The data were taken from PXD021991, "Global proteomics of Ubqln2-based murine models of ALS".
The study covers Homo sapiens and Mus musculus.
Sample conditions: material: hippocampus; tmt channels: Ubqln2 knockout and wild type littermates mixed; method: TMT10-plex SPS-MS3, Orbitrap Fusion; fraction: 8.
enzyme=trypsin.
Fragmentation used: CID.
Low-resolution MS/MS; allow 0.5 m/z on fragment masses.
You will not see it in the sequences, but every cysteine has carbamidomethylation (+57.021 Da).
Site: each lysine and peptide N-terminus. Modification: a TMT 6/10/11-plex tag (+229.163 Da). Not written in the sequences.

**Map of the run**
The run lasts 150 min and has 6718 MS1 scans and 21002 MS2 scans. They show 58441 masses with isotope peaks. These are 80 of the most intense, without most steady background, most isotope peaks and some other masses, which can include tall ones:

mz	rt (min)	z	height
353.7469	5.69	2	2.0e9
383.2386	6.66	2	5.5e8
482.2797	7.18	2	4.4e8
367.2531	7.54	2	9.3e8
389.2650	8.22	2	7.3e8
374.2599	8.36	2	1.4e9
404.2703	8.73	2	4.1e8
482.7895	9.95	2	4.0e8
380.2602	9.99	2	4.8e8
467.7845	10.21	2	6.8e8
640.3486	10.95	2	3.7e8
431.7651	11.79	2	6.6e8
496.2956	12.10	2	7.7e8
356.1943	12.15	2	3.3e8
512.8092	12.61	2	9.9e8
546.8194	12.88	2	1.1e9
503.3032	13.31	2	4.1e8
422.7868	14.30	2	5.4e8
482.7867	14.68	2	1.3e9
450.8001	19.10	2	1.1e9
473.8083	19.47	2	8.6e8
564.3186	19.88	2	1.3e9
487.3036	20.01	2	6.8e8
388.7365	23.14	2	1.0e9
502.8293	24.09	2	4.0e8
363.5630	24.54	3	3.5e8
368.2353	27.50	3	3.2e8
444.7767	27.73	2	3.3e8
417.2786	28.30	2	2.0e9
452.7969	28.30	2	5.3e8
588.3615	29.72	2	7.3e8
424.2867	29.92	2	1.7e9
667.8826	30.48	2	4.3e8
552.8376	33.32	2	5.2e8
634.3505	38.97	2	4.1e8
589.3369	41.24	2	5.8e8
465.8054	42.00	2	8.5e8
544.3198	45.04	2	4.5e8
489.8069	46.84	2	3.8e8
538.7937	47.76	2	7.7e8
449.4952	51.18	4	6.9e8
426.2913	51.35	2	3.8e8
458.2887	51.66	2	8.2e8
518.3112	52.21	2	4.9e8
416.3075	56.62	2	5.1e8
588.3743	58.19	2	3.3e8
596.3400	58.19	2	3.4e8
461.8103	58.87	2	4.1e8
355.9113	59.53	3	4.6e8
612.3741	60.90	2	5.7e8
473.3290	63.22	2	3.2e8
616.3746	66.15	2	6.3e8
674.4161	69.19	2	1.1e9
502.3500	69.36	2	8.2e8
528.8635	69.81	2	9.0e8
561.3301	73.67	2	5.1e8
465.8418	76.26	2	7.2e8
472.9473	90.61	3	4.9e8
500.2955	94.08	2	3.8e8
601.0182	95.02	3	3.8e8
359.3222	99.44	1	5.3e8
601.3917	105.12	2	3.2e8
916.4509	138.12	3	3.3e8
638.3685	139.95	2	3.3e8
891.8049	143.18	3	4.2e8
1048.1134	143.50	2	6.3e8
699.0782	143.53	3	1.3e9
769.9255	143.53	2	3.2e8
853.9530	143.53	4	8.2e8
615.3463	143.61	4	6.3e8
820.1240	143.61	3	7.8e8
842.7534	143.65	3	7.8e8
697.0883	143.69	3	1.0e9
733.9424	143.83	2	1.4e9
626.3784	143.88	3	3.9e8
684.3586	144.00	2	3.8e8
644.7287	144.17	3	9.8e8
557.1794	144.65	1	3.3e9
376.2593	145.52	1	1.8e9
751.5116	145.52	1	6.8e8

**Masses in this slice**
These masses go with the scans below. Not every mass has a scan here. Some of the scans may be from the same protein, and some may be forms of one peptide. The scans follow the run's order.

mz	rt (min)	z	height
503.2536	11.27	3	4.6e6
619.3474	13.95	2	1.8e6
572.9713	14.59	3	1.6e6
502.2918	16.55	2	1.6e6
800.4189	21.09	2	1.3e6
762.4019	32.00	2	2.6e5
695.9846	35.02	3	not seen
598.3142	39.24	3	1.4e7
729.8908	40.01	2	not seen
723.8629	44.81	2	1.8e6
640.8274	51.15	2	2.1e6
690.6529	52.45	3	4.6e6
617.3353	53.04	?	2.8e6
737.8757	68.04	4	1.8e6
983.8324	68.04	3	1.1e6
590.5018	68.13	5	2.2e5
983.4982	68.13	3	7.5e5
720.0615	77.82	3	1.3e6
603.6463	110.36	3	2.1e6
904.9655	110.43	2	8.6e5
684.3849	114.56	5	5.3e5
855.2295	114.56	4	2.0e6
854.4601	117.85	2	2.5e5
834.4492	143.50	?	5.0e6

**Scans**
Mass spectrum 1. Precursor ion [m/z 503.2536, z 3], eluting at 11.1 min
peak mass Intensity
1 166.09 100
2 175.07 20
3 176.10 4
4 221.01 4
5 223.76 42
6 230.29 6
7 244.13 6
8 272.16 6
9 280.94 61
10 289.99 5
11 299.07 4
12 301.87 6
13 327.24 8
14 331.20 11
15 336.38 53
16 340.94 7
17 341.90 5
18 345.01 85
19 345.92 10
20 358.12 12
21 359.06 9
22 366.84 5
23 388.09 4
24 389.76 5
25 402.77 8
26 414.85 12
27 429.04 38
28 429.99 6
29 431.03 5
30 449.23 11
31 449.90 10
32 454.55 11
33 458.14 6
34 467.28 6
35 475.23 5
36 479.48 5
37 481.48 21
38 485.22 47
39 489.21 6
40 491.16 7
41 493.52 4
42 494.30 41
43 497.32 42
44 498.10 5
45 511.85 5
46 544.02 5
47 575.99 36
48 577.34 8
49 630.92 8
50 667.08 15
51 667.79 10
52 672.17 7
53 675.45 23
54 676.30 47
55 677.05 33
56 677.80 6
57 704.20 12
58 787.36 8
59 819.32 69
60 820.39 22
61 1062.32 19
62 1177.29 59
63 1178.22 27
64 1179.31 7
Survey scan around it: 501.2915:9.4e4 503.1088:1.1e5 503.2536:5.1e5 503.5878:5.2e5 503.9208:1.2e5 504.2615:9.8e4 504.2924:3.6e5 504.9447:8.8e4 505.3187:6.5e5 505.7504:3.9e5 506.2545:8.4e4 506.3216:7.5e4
Suggested sequence: QAFQDQDDRR
Match probability: 99%
Alternatives: nothing close
From: Glucose-fructose oxidoreductase domain-containing protein 1 (Gfod1, Q3UHD2)
Identified fragments: 166.09 y2²⁺, 175.07 y1, 223.76 y3²⁺, 280.94 y4²⁺, 331.20 y2, 345.01 y5²⁺, 358.12 b1, 402.77 y6²⁺, 429.04 b2, 429.99 b2 iso1, 497.32 p-H2O³⁺, 544.02 y4-NH3, 575.99 y9²⁺ or b3, 667.08 b9²⁺, 672.17 y5-NH3, 704.20 b4, 819.32 b5, 820.39 b5 iso1, 1062.32 b7, 1177.29 b8, 1178.22 b8 iso1

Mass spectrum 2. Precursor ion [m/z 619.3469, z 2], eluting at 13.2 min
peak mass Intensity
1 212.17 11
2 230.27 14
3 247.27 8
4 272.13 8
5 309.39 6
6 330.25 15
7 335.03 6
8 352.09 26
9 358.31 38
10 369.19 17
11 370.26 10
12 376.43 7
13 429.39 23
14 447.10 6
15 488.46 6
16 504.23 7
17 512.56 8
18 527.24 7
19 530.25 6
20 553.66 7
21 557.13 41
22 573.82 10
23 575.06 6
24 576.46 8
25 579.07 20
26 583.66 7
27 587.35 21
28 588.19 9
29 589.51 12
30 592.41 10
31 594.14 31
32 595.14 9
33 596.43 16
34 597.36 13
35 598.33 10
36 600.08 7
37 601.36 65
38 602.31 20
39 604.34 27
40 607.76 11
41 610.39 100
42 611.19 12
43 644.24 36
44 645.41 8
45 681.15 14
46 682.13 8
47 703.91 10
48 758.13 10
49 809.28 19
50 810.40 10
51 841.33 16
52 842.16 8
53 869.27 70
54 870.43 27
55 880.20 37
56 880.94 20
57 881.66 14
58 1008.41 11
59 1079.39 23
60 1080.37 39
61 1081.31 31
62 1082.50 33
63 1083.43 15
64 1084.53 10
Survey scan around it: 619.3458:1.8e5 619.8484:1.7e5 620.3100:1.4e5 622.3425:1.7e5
Suggested sequence: QAQSPQPPR
Match probability: 99%
Alternatives: nothing close
From: Synapsin-3 (Syn3, Q8JZP2)
Identified fragments: 272.13 y2, 330.25 a1, 352.09 y3-NH3, 358.31 b1, 369.19 y3, 429.39 b2, 557.13 b3, 594.14 y5, 595.14 y5 iso1, 610.39 p-H2O²⁺, 644.24 b4, 645.41 b4 iso1, 681.15 y6, 682.13 y6 iso1, 809.28 y7, 810.40 y7 iso1, 869.27 b6, 870.43 b6 iso1, 880.20 y8

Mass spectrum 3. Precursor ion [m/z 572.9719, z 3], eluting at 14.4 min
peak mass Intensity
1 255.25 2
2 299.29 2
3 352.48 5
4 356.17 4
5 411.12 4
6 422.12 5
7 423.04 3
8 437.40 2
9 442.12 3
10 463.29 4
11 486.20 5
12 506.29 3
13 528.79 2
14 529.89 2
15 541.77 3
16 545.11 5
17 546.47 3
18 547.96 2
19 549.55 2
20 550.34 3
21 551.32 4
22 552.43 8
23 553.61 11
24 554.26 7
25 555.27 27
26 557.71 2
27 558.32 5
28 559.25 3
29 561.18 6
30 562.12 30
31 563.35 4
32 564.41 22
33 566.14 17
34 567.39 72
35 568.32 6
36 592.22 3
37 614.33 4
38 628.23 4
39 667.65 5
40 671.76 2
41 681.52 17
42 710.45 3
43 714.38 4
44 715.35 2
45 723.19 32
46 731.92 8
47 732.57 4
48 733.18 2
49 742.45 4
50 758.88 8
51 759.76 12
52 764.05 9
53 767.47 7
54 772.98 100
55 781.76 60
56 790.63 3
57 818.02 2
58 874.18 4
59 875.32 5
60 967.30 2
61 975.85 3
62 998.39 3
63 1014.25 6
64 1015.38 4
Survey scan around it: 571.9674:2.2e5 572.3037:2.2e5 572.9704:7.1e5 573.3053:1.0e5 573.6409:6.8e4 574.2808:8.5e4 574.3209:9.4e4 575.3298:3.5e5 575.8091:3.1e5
Suggested sequence: QQQQTGNHPITVH
Match probability: 99%
Alternatives: nothing close
From: Receptor-type tyrosine-protein phosphatase epsilon (Ptpre, P49446)
Identified fragments: 255.25 y2, 356.17 y3, 486.20 b2, 552.43 y10²⁺, 566.14 y5, 614.33 b3, 681.52 b10²⁺, 723.19 b11-H2O²⁺, 731.92 b11²⁺, 742.45 b4, 781.76 b12²⁺

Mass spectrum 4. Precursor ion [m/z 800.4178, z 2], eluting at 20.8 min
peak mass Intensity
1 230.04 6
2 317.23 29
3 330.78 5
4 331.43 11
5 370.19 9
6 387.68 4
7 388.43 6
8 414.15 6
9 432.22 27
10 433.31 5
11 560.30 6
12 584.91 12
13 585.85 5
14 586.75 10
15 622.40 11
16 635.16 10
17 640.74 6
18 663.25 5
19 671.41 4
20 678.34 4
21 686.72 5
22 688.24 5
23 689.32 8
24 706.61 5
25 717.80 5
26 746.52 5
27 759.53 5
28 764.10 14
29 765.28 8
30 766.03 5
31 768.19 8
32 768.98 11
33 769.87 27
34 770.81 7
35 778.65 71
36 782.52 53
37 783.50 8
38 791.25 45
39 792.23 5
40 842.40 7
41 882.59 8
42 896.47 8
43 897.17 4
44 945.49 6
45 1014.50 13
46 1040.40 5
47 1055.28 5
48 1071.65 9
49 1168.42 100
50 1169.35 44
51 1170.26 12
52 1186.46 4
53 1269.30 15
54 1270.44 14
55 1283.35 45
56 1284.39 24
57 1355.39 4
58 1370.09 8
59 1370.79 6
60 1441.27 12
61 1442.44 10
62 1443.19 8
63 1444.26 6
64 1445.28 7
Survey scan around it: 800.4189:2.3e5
Suggested sequence: TTPGPGTAQAGDAAR
Match probability: 99%
Alternatives: nothing close
From: Synaptogyrin-3 (Syngr3, Q8R191)
Identified fragments: 317.23 y3, 331.43 b1, 432.22 y4 or b2, 560.30 y6, 584.91 y13²⁺, 635.16 y14²⁺, 671.41 y7-NH3, 688.24 y7, 759.53 y8, 791.25 p-H2O²⁺, 842.40 y9-H2O, 1014.50 y11, 1040.40 b9, 1071.65 y12, 1168.42 y13, 1169.35 y13 iso1, 1283.35 b12, 1284.39 b12 iso1

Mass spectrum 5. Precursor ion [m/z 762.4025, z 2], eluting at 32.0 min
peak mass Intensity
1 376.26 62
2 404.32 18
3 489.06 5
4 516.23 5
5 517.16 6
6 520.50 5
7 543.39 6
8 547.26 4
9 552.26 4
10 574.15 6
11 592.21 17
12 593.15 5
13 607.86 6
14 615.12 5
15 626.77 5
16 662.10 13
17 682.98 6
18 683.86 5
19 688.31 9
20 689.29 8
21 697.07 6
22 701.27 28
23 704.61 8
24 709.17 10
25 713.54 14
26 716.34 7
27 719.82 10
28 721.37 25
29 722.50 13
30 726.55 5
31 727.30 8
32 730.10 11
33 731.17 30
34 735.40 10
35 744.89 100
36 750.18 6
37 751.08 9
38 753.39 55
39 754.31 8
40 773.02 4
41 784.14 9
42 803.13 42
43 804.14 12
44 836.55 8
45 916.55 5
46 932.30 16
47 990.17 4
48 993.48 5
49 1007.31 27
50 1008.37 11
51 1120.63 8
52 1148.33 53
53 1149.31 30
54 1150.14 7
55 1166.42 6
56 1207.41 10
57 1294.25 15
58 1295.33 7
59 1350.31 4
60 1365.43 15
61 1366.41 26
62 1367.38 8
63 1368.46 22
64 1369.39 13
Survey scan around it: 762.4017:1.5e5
Suggested sequence: SSLGNDETDK
Match probability: 99%
Alternatives: nothing close
From: Protein cordon-bleu (Cobl, Q5NBX1)
Identified fragments: 376.26 y1, 404.32 b2, 489.06 a3, 517.16 b3, 592.21 y3, 593.15 y3 iso1, 688.31 b5, 721.37 y4, 722.50 y4 iso1, 753.39 p-H2O²⁺, 803.13 b6, 804.14 b6 iso1, 932.30 b7, 1007.31 y7, 1008.37 y7 iso1, 1148.33 b9, 1149.31 b9 iso1, 1207.41 y9

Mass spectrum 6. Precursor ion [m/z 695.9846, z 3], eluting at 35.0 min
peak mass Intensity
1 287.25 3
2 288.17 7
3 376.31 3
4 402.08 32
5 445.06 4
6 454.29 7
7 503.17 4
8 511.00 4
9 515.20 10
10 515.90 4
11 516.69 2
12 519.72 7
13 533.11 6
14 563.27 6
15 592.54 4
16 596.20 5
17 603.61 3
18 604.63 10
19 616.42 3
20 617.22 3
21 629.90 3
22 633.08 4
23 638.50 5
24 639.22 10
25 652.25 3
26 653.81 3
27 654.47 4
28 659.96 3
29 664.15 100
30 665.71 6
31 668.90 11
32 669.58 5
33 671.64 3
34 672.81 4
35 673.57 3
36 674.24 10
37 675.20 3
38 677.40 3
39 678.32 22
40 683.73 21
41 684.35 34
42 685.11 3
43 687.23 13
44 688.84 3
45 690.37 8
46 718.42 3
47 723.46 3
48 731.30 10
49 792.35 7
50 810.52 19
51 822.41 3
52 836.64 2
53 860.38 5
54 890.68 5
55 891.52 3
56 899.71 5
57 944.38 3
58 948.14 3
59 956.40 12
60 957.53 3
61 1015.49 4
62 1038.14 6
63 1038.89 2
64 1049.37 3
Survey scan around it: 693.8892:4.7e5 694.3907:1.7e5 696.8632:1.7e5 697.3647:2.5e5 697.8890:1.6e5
Suggested sequence: SGSM[Oxidation]DSPMSTENNSQLR
Match probability: 85%
Alternatives: SGSMDSPM[Oxidation]STENNSQLR (5%)
These differ only in where the modification sits.
From: von Willebrand factor A domain-containing protein 5A (Vwa5a, Q99KC8)
Identified fragments, taking the likeliest candidate: 288.17 y2, 503.17 y4, 604.63 b10-H2O²⁺, 617.22 y5, 639.22 y11²⁺, 678.32 b11²⁺, 731.30 y6, 810.52 b6, 860.38 y7, 956.40 b16²⁺

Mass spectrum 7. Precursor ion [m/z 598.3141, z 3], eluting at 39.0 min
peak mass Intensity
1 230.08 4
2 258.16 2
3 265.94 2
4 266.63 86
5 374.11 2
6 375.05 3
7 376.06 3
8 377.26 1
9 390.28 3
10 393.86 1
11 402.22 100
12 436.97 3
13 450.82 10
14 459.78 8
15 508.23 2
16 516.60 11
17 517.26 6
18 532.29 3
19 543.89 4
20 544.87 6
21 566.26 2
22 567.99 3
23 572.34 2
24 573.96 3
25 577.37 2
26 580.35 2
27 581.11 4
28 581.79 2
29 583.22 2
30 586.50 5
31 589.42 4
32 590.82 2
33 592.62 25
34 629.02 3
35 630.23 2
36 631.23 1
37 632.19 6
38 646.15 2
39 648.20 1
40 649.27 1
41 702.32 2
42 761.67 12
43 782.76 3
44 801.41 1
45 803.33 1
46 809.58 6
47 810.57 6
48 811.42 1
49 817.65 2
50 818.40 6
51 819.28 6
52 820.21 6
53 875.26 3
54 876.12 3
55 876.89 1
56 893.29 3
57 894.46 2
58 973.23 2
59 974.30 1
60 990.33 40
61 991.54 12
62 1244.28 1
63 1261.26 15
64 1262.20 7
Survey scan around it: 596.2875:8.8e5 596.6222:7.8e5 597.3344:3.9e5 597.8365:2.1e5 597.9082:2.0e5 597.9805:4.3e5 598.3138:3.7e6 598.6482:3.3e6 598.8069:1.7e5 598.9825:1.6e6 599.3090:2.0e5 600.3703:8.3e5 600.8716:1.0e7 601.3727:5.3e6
Suggested sequence: CLEENN[Deamidated]GVDKR
Match probability: 85%
Alternatives: CIEENN[Deamidated]GVDKR (10%)
Mass alone cannot separate the I and L versions.
From: Excitatory amino acid transporter 1 (Slc1a3, P56564) (or a close relative)
Identified fragments, taking the likeliest candidate: 266.63 y2²⁺, 402.22 y5²⁺, 450.82 y6-H2O²⁺, 459.78 y6²⁺, 516.60 y7²⁺, 532.29 y2, 581.11 y8²⁺, 592.62 p-H2O³⁺, 632.19 b3, 702.32 y10²⁺, 803.33 y5, 875.26 b5, 990.33 b6, 1261.26 b9, 1262.20 b9 iso1

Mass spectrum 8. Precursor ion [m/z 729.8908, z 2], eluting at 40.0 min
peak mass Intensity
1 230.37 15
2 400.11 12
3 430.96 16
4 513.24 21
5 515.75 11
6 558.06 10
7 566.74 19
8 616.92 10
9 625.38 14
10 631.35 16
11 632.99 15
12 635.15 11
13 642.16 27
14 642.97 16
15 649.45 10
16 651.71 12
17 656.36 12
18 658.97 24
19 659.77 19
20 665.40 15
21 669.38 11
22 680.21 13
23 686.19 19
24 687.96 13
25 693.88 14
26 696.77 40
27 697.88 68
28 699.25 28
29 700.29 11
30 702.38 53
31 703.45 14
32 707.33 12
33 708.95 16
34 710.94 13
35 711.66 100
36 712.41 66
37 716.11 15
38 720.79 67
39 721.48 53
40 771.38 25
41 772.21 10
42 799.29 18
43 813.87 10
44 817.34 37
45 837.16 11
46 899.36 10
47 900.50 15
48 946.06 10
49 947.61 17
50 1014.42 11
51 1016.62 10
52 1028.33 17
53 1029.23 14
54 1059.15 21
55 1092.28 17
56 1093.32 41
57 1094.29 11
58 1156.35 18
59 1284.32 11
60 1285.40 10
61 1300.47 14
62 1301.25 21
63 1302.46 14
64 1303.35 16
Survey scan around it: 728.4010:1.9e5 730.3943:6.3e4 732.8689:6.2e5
Suggested sequence: GILEEQEQQR
Match probability: 99%
Alternatives: nothing close
From: Receptor-type tyrosine-protein phosphatase epsilon (Ptpre, P49446)
Identified fragments: 400.11 b2, 430.96 y3, 513.24 b3, 642.16 b4, 687.96 y5, 720.79 p-H2O²⁺, 771.38 b5, 772.21 b5 iso1, 817.34 y6, 899.36 b6, 946.06 y7, 1028.33 b7, 1029.23 b7 iso1, 1059.15 y8, 1156.35 b8, 1284.32 b9, 1285.40 b9 iso1

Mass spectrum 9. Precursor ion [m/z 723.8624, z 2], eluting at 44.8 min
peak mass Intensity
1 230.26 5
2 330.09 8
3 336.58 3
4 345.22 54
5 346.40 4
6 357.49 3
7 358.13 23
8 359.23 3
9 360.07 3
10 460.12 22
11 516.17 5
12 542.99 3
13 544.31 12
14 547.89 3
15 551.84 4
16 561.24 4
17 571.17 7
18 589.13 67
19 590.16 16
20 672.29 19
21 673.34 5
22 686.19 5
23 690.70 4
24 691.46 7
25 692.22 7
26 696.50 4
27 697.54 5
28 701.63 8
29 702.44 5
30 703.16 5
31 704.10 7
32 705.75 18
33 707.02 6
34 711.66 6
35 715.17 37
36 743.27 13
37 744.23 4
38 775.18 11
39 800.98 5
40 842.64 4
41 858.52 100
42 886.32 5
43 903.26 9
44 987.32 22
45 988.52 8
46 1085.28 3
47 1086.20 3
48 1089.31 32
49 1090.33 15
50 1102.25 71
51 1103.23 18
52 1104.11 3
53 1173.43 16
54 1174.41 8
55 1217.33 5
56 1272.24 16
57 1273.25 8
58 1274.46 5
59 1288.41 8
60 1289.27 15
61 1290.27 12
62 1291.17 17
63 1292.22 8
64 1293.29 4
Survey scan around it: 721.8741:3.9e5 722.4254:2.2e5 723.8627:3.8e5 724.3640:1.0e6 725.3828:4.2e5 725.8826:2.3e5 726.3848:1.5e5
Suggested sequence: QWQADEDAVR
Match probability: 99%
Alternatives: nothing close
From: Numb-like protein (Numbl, O08919)
Identified fragments: 330.09 a1, 345.22 y3, 358.13 b1, 359.23 b1 iso1, 460.12 y4, 516.17 a2, 544.31 b2, 571.17 y5-H2O, 589.13 y5, 590.16 y5 iso1, 672.29 b3, 673.34 b3 iso1, 686.19 y6-H2O, 704.10 y6, 715.17 p-H2O²⁺, 743.27 b4, 744.23 b4 iso1, 775.18 y7, 886.32 y8-NH3, 903.26 y8, 987.32 b6, 1085.28 b7-NH3, 1089.31 y9, 1090.33 y9 iso1, 1102.25 b7, 1103.23 b7 iso1, 1173.43 b8, 1174.41 b8 iso1

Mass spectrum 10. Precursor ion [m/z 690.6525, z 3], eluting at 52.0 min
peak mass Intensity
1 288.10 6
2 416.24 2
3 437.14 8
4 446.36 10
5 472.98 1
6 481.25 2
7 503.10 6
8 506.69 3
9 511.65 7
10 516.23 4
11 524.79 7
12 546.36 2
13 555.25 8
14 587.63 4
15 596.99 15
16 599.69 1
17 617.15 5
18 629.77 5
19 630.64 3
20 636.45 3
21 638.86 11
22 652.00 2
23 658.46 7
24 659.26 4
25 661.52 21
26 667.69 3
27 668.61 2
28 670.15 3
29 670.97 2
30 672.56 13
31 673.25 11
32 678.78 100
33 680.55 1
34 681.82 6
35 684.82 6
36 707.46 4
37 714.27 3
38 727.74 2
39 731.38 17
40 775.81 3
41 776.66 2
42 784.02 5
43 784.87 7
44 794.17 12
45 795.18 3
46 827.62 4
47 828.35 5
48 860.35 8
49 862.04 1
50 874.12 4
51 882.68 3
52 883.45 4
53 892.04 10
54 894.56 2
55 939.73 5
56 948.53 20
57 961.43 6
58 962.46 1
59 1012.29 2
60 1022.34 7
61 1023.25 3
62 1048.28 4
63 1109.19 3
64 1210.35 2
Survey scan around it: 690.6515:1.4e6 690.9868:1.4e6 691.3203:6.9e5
Relative to scan 6, this peptide measures about 16.00 Da lighter. The peaks in common include that scan's y2, y5, y6, y7 and y11²⁺. Moved by the same mass, divided by the ion's charge: that scan's b6 to 794.17, b16²⁺ to 948.53.
Suggested sequence: SGSMDSPMSTENNSQLR
Match probability: 99%
Alternatives: nothing close
From: von Willebrand factor A domain-containing protein 5A (Vwa5a, Q99KC8)
Identified fragments: 288.10 y2, 416.24 y3, 446.36 b7²⁺, 481.25 y8²⁺, 511.65 b8²⁺, 524.79 y9²⁺, 555.25 b9²⁺, 596.99 b10-H2O²⁺, 617.15 y5, 638.86 y11²⁺, 661.52 b11-H2O²⁺, 673.25 y12-H2O²⁺, 714.27 y6-NH3, 731.38 y6, 794.17 b6, 795.18 b6 iso1, 860.35 y7, 892.04 b15²⁺, 948.53 b16²⁺, 961.43 y8, 962.46 y8 iso1, 1022.34 b8, 1023.25 b8 iso1, 1210.35 b10

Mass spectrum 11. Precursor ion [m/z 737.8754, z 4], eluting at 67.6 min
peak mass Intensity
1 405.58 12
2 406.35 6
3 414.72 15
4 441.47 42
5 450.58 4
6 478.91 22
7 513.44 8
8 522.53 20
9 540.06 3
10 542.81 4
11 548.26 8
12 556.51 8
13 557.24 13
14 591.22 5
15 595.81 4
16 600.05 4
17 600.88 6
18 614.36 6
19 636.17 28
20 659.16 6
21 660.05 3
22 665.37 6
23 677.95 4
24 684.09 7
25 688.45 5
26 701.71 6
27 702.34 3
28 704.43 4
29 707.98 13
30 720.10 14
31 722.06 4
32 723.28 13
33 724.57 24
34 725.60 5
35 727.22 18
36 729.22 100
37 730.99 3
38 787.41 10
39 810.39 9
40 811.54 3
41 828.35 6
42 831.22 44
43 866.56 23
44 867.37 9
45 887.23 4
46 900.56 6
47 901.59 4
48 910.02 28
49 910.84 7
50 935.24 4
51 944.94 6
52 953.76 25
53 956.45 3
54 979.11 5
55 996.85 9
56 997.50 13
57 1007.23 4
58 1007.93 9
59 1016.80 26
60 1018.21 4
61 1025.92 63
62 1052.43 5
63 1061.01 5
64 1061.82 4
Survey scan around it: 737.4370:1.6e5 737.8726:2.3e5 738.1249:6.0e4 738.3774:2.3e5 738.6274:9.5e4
Suggested sequence: VLDGLTAGSSSASQQQQQQQHPPGNR
Match probability: 99%
Alternatives: nothing close
From: Syntaxin-binding protein 5 (Stxbp5, Q8K400)
Identified fragments: 478.91 b8²⁺, 557.24 b3, 614.36 b4, 636.17 y17³⁺, 707.98 y20³⁺, 723.28 y12²⁺, 787.41 y13²⁺ or y7-H2O, 810.39 b6-H2O, 811.54 b6-H2O iso1, 828.35 b6, 831.22 y14²⁺, 866.56 y15²⁺, 910.02 y16²⁺, 953.76 y17²⁺, 956.45 b8, 996.85 y18²⁺, 1025.92 y19²⁺, 1061.01 y20²⁺

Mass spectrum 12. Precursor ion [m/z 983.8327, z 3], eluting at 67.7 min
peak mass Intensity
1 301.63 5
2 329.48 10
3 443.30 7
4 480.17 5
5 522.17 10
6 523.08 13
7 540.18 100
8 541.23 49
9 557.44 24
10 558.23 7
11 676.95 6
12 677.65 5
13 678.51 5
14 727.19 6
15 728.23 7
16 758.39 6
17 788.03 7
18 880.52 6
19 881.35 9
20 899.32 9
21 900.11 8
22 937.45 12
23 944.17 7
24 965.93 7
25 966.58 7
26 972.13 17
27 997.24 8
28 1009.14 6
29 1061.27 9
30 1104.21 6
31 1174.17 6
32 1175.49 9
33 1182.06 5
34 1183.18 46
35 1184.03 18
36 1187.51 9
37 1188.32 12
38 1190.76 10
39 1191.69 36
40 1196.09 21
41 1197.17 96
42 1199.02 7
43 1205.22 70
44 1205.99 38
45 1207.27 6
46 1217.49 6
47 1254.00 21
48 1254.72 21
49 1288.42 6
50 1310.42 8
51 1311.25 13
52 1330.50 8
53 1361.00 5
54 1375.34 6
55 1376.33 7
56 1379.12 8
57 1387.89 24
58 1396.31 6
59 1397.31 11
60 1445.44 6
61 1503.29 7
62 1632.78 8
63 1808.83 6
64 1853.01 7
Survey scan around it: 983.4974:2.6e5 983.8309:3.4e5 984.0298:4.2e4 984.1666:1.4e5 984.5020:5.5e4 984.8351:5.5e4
Suggested sequence: VLDGLTAGSSSASQQQQQQQHPPGNR selected as M+1
Match probability: 95%
Alternatives: nothing close
From: Syntaxin-binding protein 5 (Stxbp5, Q8K400)
Identified fragments: 443.30 y4, 540.18 y5, 541.23 y5 iso1, 557.44 b3, 880.52 b16²⁺, 881.35 b7-H2O, 899.32 b7, 997.24 y18²⁺, 1061.27 y20²⁺ or y9, 1187.51 y23-H2O²⁺, 1196.09 b21-H2O²⁺, 1205.22 b21²⁺, 1217.49 b11, 1254.00 y24²⁺ or b22²⁺, 1310.42 y25²⁺, 1330.50 b24²⁺, 1387.89 b25²⁺

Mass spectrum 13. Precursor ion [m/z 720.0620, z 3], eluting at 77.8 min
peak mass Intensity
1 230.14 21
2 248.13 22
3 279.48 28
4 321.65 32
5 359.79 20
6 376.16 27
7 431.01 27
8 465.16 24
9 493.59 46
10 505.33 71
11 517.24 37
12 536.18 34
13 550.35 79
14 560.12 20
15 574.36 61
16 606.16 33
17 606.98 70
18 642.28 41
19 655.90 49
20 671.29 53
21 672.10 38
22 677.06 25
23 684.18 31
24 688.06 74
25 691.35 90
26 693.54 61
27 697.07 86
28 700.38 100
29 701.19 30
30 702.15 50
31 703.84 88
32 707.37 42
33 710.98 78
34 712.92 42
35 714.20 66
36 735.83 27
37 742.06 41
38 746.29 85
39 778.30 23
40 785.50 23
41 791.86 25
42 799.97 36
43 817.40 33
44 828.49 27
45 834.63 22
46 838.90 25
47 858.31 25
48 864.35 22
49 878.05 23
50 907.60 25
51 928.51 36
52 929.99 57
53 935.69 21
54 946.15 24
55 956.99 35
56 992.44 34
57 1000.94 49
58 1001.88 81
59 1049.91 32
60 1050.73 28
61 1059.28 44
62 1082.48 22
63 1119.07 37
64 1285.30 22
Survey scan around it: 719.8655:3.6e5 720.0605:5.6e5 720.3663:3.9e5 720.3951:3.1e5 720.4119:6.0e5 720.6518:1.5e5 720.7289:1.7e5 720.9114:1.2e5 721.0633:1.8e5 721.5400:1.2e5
Relative to scan 8, the neutral mass is about 699.40 Da heavier. Shared peaks include scan 8's y3, y5, y6, y7 and y8.
Suggested sequence: KMPNGILEEQEQQR
Match probability: 99%
Alternatives: nothing close
From: Receptor-type tyrosine-protein phosphatase epsilon (Ptpre, P49446)
Identified fragments: 359.79 b2²⁺, 431.01 y3, 465.16 b4²⁺ or y7-NH3²⁺, 493.59 b5²⁺, 550.35 b6²⁺, 560.12 y4, 606.98 b7²⁺, 671.29 b8²⁺, 688.06 y5, 714.20 p-H2O³⁺, 735.83 b9²⁺, 799.97 b10²⁺, 817.40 y6, 864.35 b11²⁺, 928.51 b12²⁺, 946.15 y7, 992.44 b13²⁺, 1059.28 y8, 1082.48 b6-NH3

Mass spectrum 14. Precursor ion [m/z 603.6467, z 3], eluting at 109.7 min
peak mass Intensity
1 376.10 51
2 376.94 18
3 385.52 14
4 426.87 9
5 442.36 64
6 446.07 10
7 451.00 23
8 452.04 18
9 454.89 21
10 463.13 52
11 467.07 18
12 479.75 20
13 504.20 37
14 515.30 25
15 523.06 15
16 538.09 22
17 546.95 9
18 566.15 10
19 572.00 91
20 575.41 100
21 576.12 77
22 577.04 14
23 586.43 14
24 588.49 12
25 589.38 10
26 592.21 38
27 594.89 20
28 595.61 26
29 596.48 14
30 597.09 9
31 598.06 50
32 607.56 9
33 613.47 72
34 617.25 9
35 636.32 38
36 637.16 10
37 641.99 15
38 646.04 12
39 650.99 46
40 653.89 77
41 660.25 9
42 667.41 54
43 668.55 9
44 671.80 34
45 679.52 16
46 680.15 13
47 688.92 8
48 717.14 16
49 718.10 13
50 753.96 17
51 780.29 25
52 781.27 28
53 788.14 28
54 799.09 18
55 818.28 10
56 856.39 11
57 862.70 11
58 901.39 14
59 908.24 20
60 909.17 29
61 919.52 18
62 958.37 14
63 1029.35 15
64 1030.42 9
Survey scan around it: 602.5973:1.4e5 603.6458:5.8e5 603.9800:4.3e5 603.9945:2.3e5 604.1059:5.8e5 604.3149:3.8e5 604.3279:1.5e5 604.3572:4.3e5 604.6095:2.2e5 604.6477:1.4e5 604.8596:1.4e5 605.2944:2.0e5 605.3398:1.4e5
Suggested sequence: DLENSLQIEAYER
Match probability: 90%
Alternatives: nothing close
From: Serine/threonine-protein kinase MRCK beta (Cdc42bpb, Q7TT50)
Identified fragments: 442.36 b6-H2O²⁺, 454.89 y7²⁺, 467.07 y3, 515.30 b7²⁺, 538.09 y4, 572.00 b8²⁺, 636.32 b9²⁺, 667.41 y5 or y11-H2O²⁺, 671.80 b10²⁺, 780.29 y6, 788.14 b5, 901.39 b6, 908.24 y7, 1029.35 b7, 1030.42 b7 iso1

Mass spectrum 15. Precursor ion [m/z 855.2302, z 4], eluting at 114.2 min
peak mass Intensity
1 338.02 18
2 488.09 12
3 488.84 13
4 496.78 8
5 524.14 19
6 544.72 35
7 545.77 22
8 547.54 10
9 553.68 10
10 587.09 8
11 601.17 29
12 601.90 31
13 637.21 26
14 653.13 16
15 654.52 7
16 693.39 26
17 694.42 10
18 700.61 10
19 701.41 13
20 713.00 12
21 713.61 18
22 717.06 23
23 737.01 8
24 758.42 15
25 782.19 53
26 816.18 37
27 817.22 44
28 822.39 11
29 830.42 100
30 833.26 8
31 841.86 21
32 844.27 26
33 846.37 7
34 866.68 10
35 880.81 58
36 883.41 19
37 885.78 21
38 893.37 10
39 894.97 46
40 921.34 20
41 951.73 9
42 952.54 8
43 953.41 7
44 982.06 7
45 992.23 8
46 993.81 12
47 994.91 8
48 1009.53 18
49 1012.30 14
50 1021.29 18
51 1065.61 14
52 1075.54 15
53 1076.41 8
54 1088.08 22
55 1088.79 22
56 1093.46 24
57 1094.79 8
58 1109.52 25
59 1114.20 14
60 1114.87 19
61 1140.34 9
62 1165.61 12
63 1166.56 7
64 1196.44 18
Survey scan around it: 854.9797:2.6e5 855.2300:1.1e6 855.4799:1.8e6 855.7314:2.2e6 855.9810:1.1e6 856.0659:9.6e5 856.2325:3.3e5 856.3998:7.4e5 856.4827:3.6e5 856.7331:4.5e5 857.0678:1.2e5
Suggested sequence: KPYQLIAQDN[Deamidated]EPEKPVADSETK
Match probability: 95%
Alternatives: nothing close
From: Excitatory amino acid transporter 1 (Slc1a3, P56564)
Identified fragments: 544.72 b5²⁺, 637.21 b7²⁺, 693.39 y4, 694.42 y4 iso1, 717.06 y9²⁺, 758.42 b9²⁺, 816.18 b10²⁺, 830.42 y11²⁺, 880.81 b11²⁺, 894.97 y12²⁺, 993.81 b13²⁺, 1009.53 y14²⁺, 1075.54 y8, 1076.41 y8 iso1, 1088.79 b5, 1109.52 y16²⁺, 1165.61 y17²⁺

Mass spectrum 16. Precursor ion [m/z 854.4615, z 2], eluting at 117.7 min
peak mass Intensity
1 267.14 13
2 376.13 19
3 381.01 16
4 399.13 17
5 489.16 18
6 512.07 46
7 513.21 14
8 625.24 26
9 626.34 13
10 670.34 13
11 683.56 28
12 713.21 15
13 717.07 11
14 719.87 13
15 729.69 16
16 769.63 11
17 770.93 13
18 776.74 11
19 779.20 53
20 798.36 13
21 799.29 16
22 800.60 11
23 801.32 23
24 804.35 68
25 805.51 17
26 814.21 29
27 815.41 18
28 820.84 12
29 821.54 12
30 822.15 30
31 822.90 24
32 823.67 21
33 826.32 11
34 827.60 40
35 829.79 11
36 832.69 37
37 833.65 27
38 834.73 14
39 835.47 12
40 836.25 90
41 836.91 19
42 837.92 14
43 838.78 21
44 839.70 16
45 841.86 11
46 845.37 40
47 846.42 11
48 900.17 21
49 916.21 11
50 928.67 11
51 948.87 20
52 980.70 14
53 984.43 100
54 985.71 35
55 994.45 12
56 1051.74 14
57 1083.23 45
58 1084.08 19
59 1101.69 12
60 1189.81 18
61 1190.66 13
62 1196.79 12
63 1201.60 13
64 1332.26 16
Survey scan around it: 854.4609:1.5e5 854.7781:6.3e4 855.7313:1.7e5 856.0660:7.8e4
Suggested sequence: no reliable match

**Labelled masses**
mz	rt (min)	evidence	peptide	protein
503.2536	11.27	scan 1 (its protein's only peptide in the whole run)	QAFQDQDDRR	Gfod1 (rests on one peptide)
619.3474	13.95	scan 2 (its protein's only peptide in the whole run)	QAQSPQPPR	Syn3 (rests on one peptide)
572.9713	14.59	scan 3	QQQQTGNHPITVH	Ptpre
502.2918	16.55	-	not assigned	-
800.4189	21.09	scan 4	TTPGPGTAQAGDAAR	Syngr3
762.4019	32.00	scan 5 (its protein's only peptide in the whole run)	SSLGNDETDK	Cobl (rests on one peptide)
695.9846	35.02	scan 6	SGSM[Oxidation]DSPMSTENNSQLR (site uncertain)	Vwa5a
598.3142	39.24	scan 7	CLEENN[Deamidated]GVDKR	Slc1a3 (or a close relative)
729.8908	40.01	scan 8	GILEEQEQQR	Ptpre
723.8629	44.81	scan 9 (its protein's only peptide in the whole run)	QWQADEDAVR	Numbl (rests on one peptide)
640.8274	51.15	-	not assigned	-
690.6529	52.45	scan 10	SGSMDSPMSTENNSQLR	Vwa5a
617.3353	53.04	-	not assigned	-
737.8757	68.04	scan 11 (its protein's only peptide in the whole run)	VLDGLTAGSSSASQQQQQQQHPPGNR	Stxbp5 (rests on one peptide)
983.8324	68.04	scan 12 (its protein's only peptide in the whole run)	VLDGLTAGSSSASQQQQQQQHPPGNR selected as M+1	Stxbp5 (rests on one peptide)
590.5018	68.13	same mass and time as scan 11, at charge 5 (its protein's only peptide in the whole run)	VLDGLTAGSSSASQQQQQQQHPPGNR	Stxbp5 (rests on one peptide)
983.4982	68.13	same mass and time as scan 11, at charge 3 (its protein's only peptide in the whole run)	VLDGLTAGSSSASQQQQQQQHPPGNR	Stxbp5 (rests on one peptide)
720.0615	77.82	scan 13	KMPNGILEEQEQQR	Ptpre
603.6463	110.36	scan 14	DLENSLQIEAYER	Cdc42bpb
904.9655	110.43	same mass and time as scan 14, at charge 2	DLENSLQIEAYER	Cdc42bpb
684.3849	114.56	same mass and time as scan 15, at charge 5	KPYQLIAQDN[Deamidated]EPEKPVADSETK	Slc1a3
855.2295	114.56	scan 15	KPYQLIAQDN[Deamidated]EPEKPVADSETK	Slc1a3
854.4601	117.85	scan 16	not assigned	-
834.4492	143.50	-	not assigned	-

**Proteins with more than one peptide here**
- Scans 3, 8 and 13: 3 peptides of Receptor-type tyrosine-protein phosphatase epsilon (Ptpre, P49446). These scans cover residues 84-97 and 616-628 of its 699 residues.
- Scans 7 and 15: 2 peptides of Excitatory amino acid transporter 1 (Slc1a3, P56564). These scans cover residues 375-385 and 521-542 of its 543 residues. 1 of the peptides could also come from a close relative.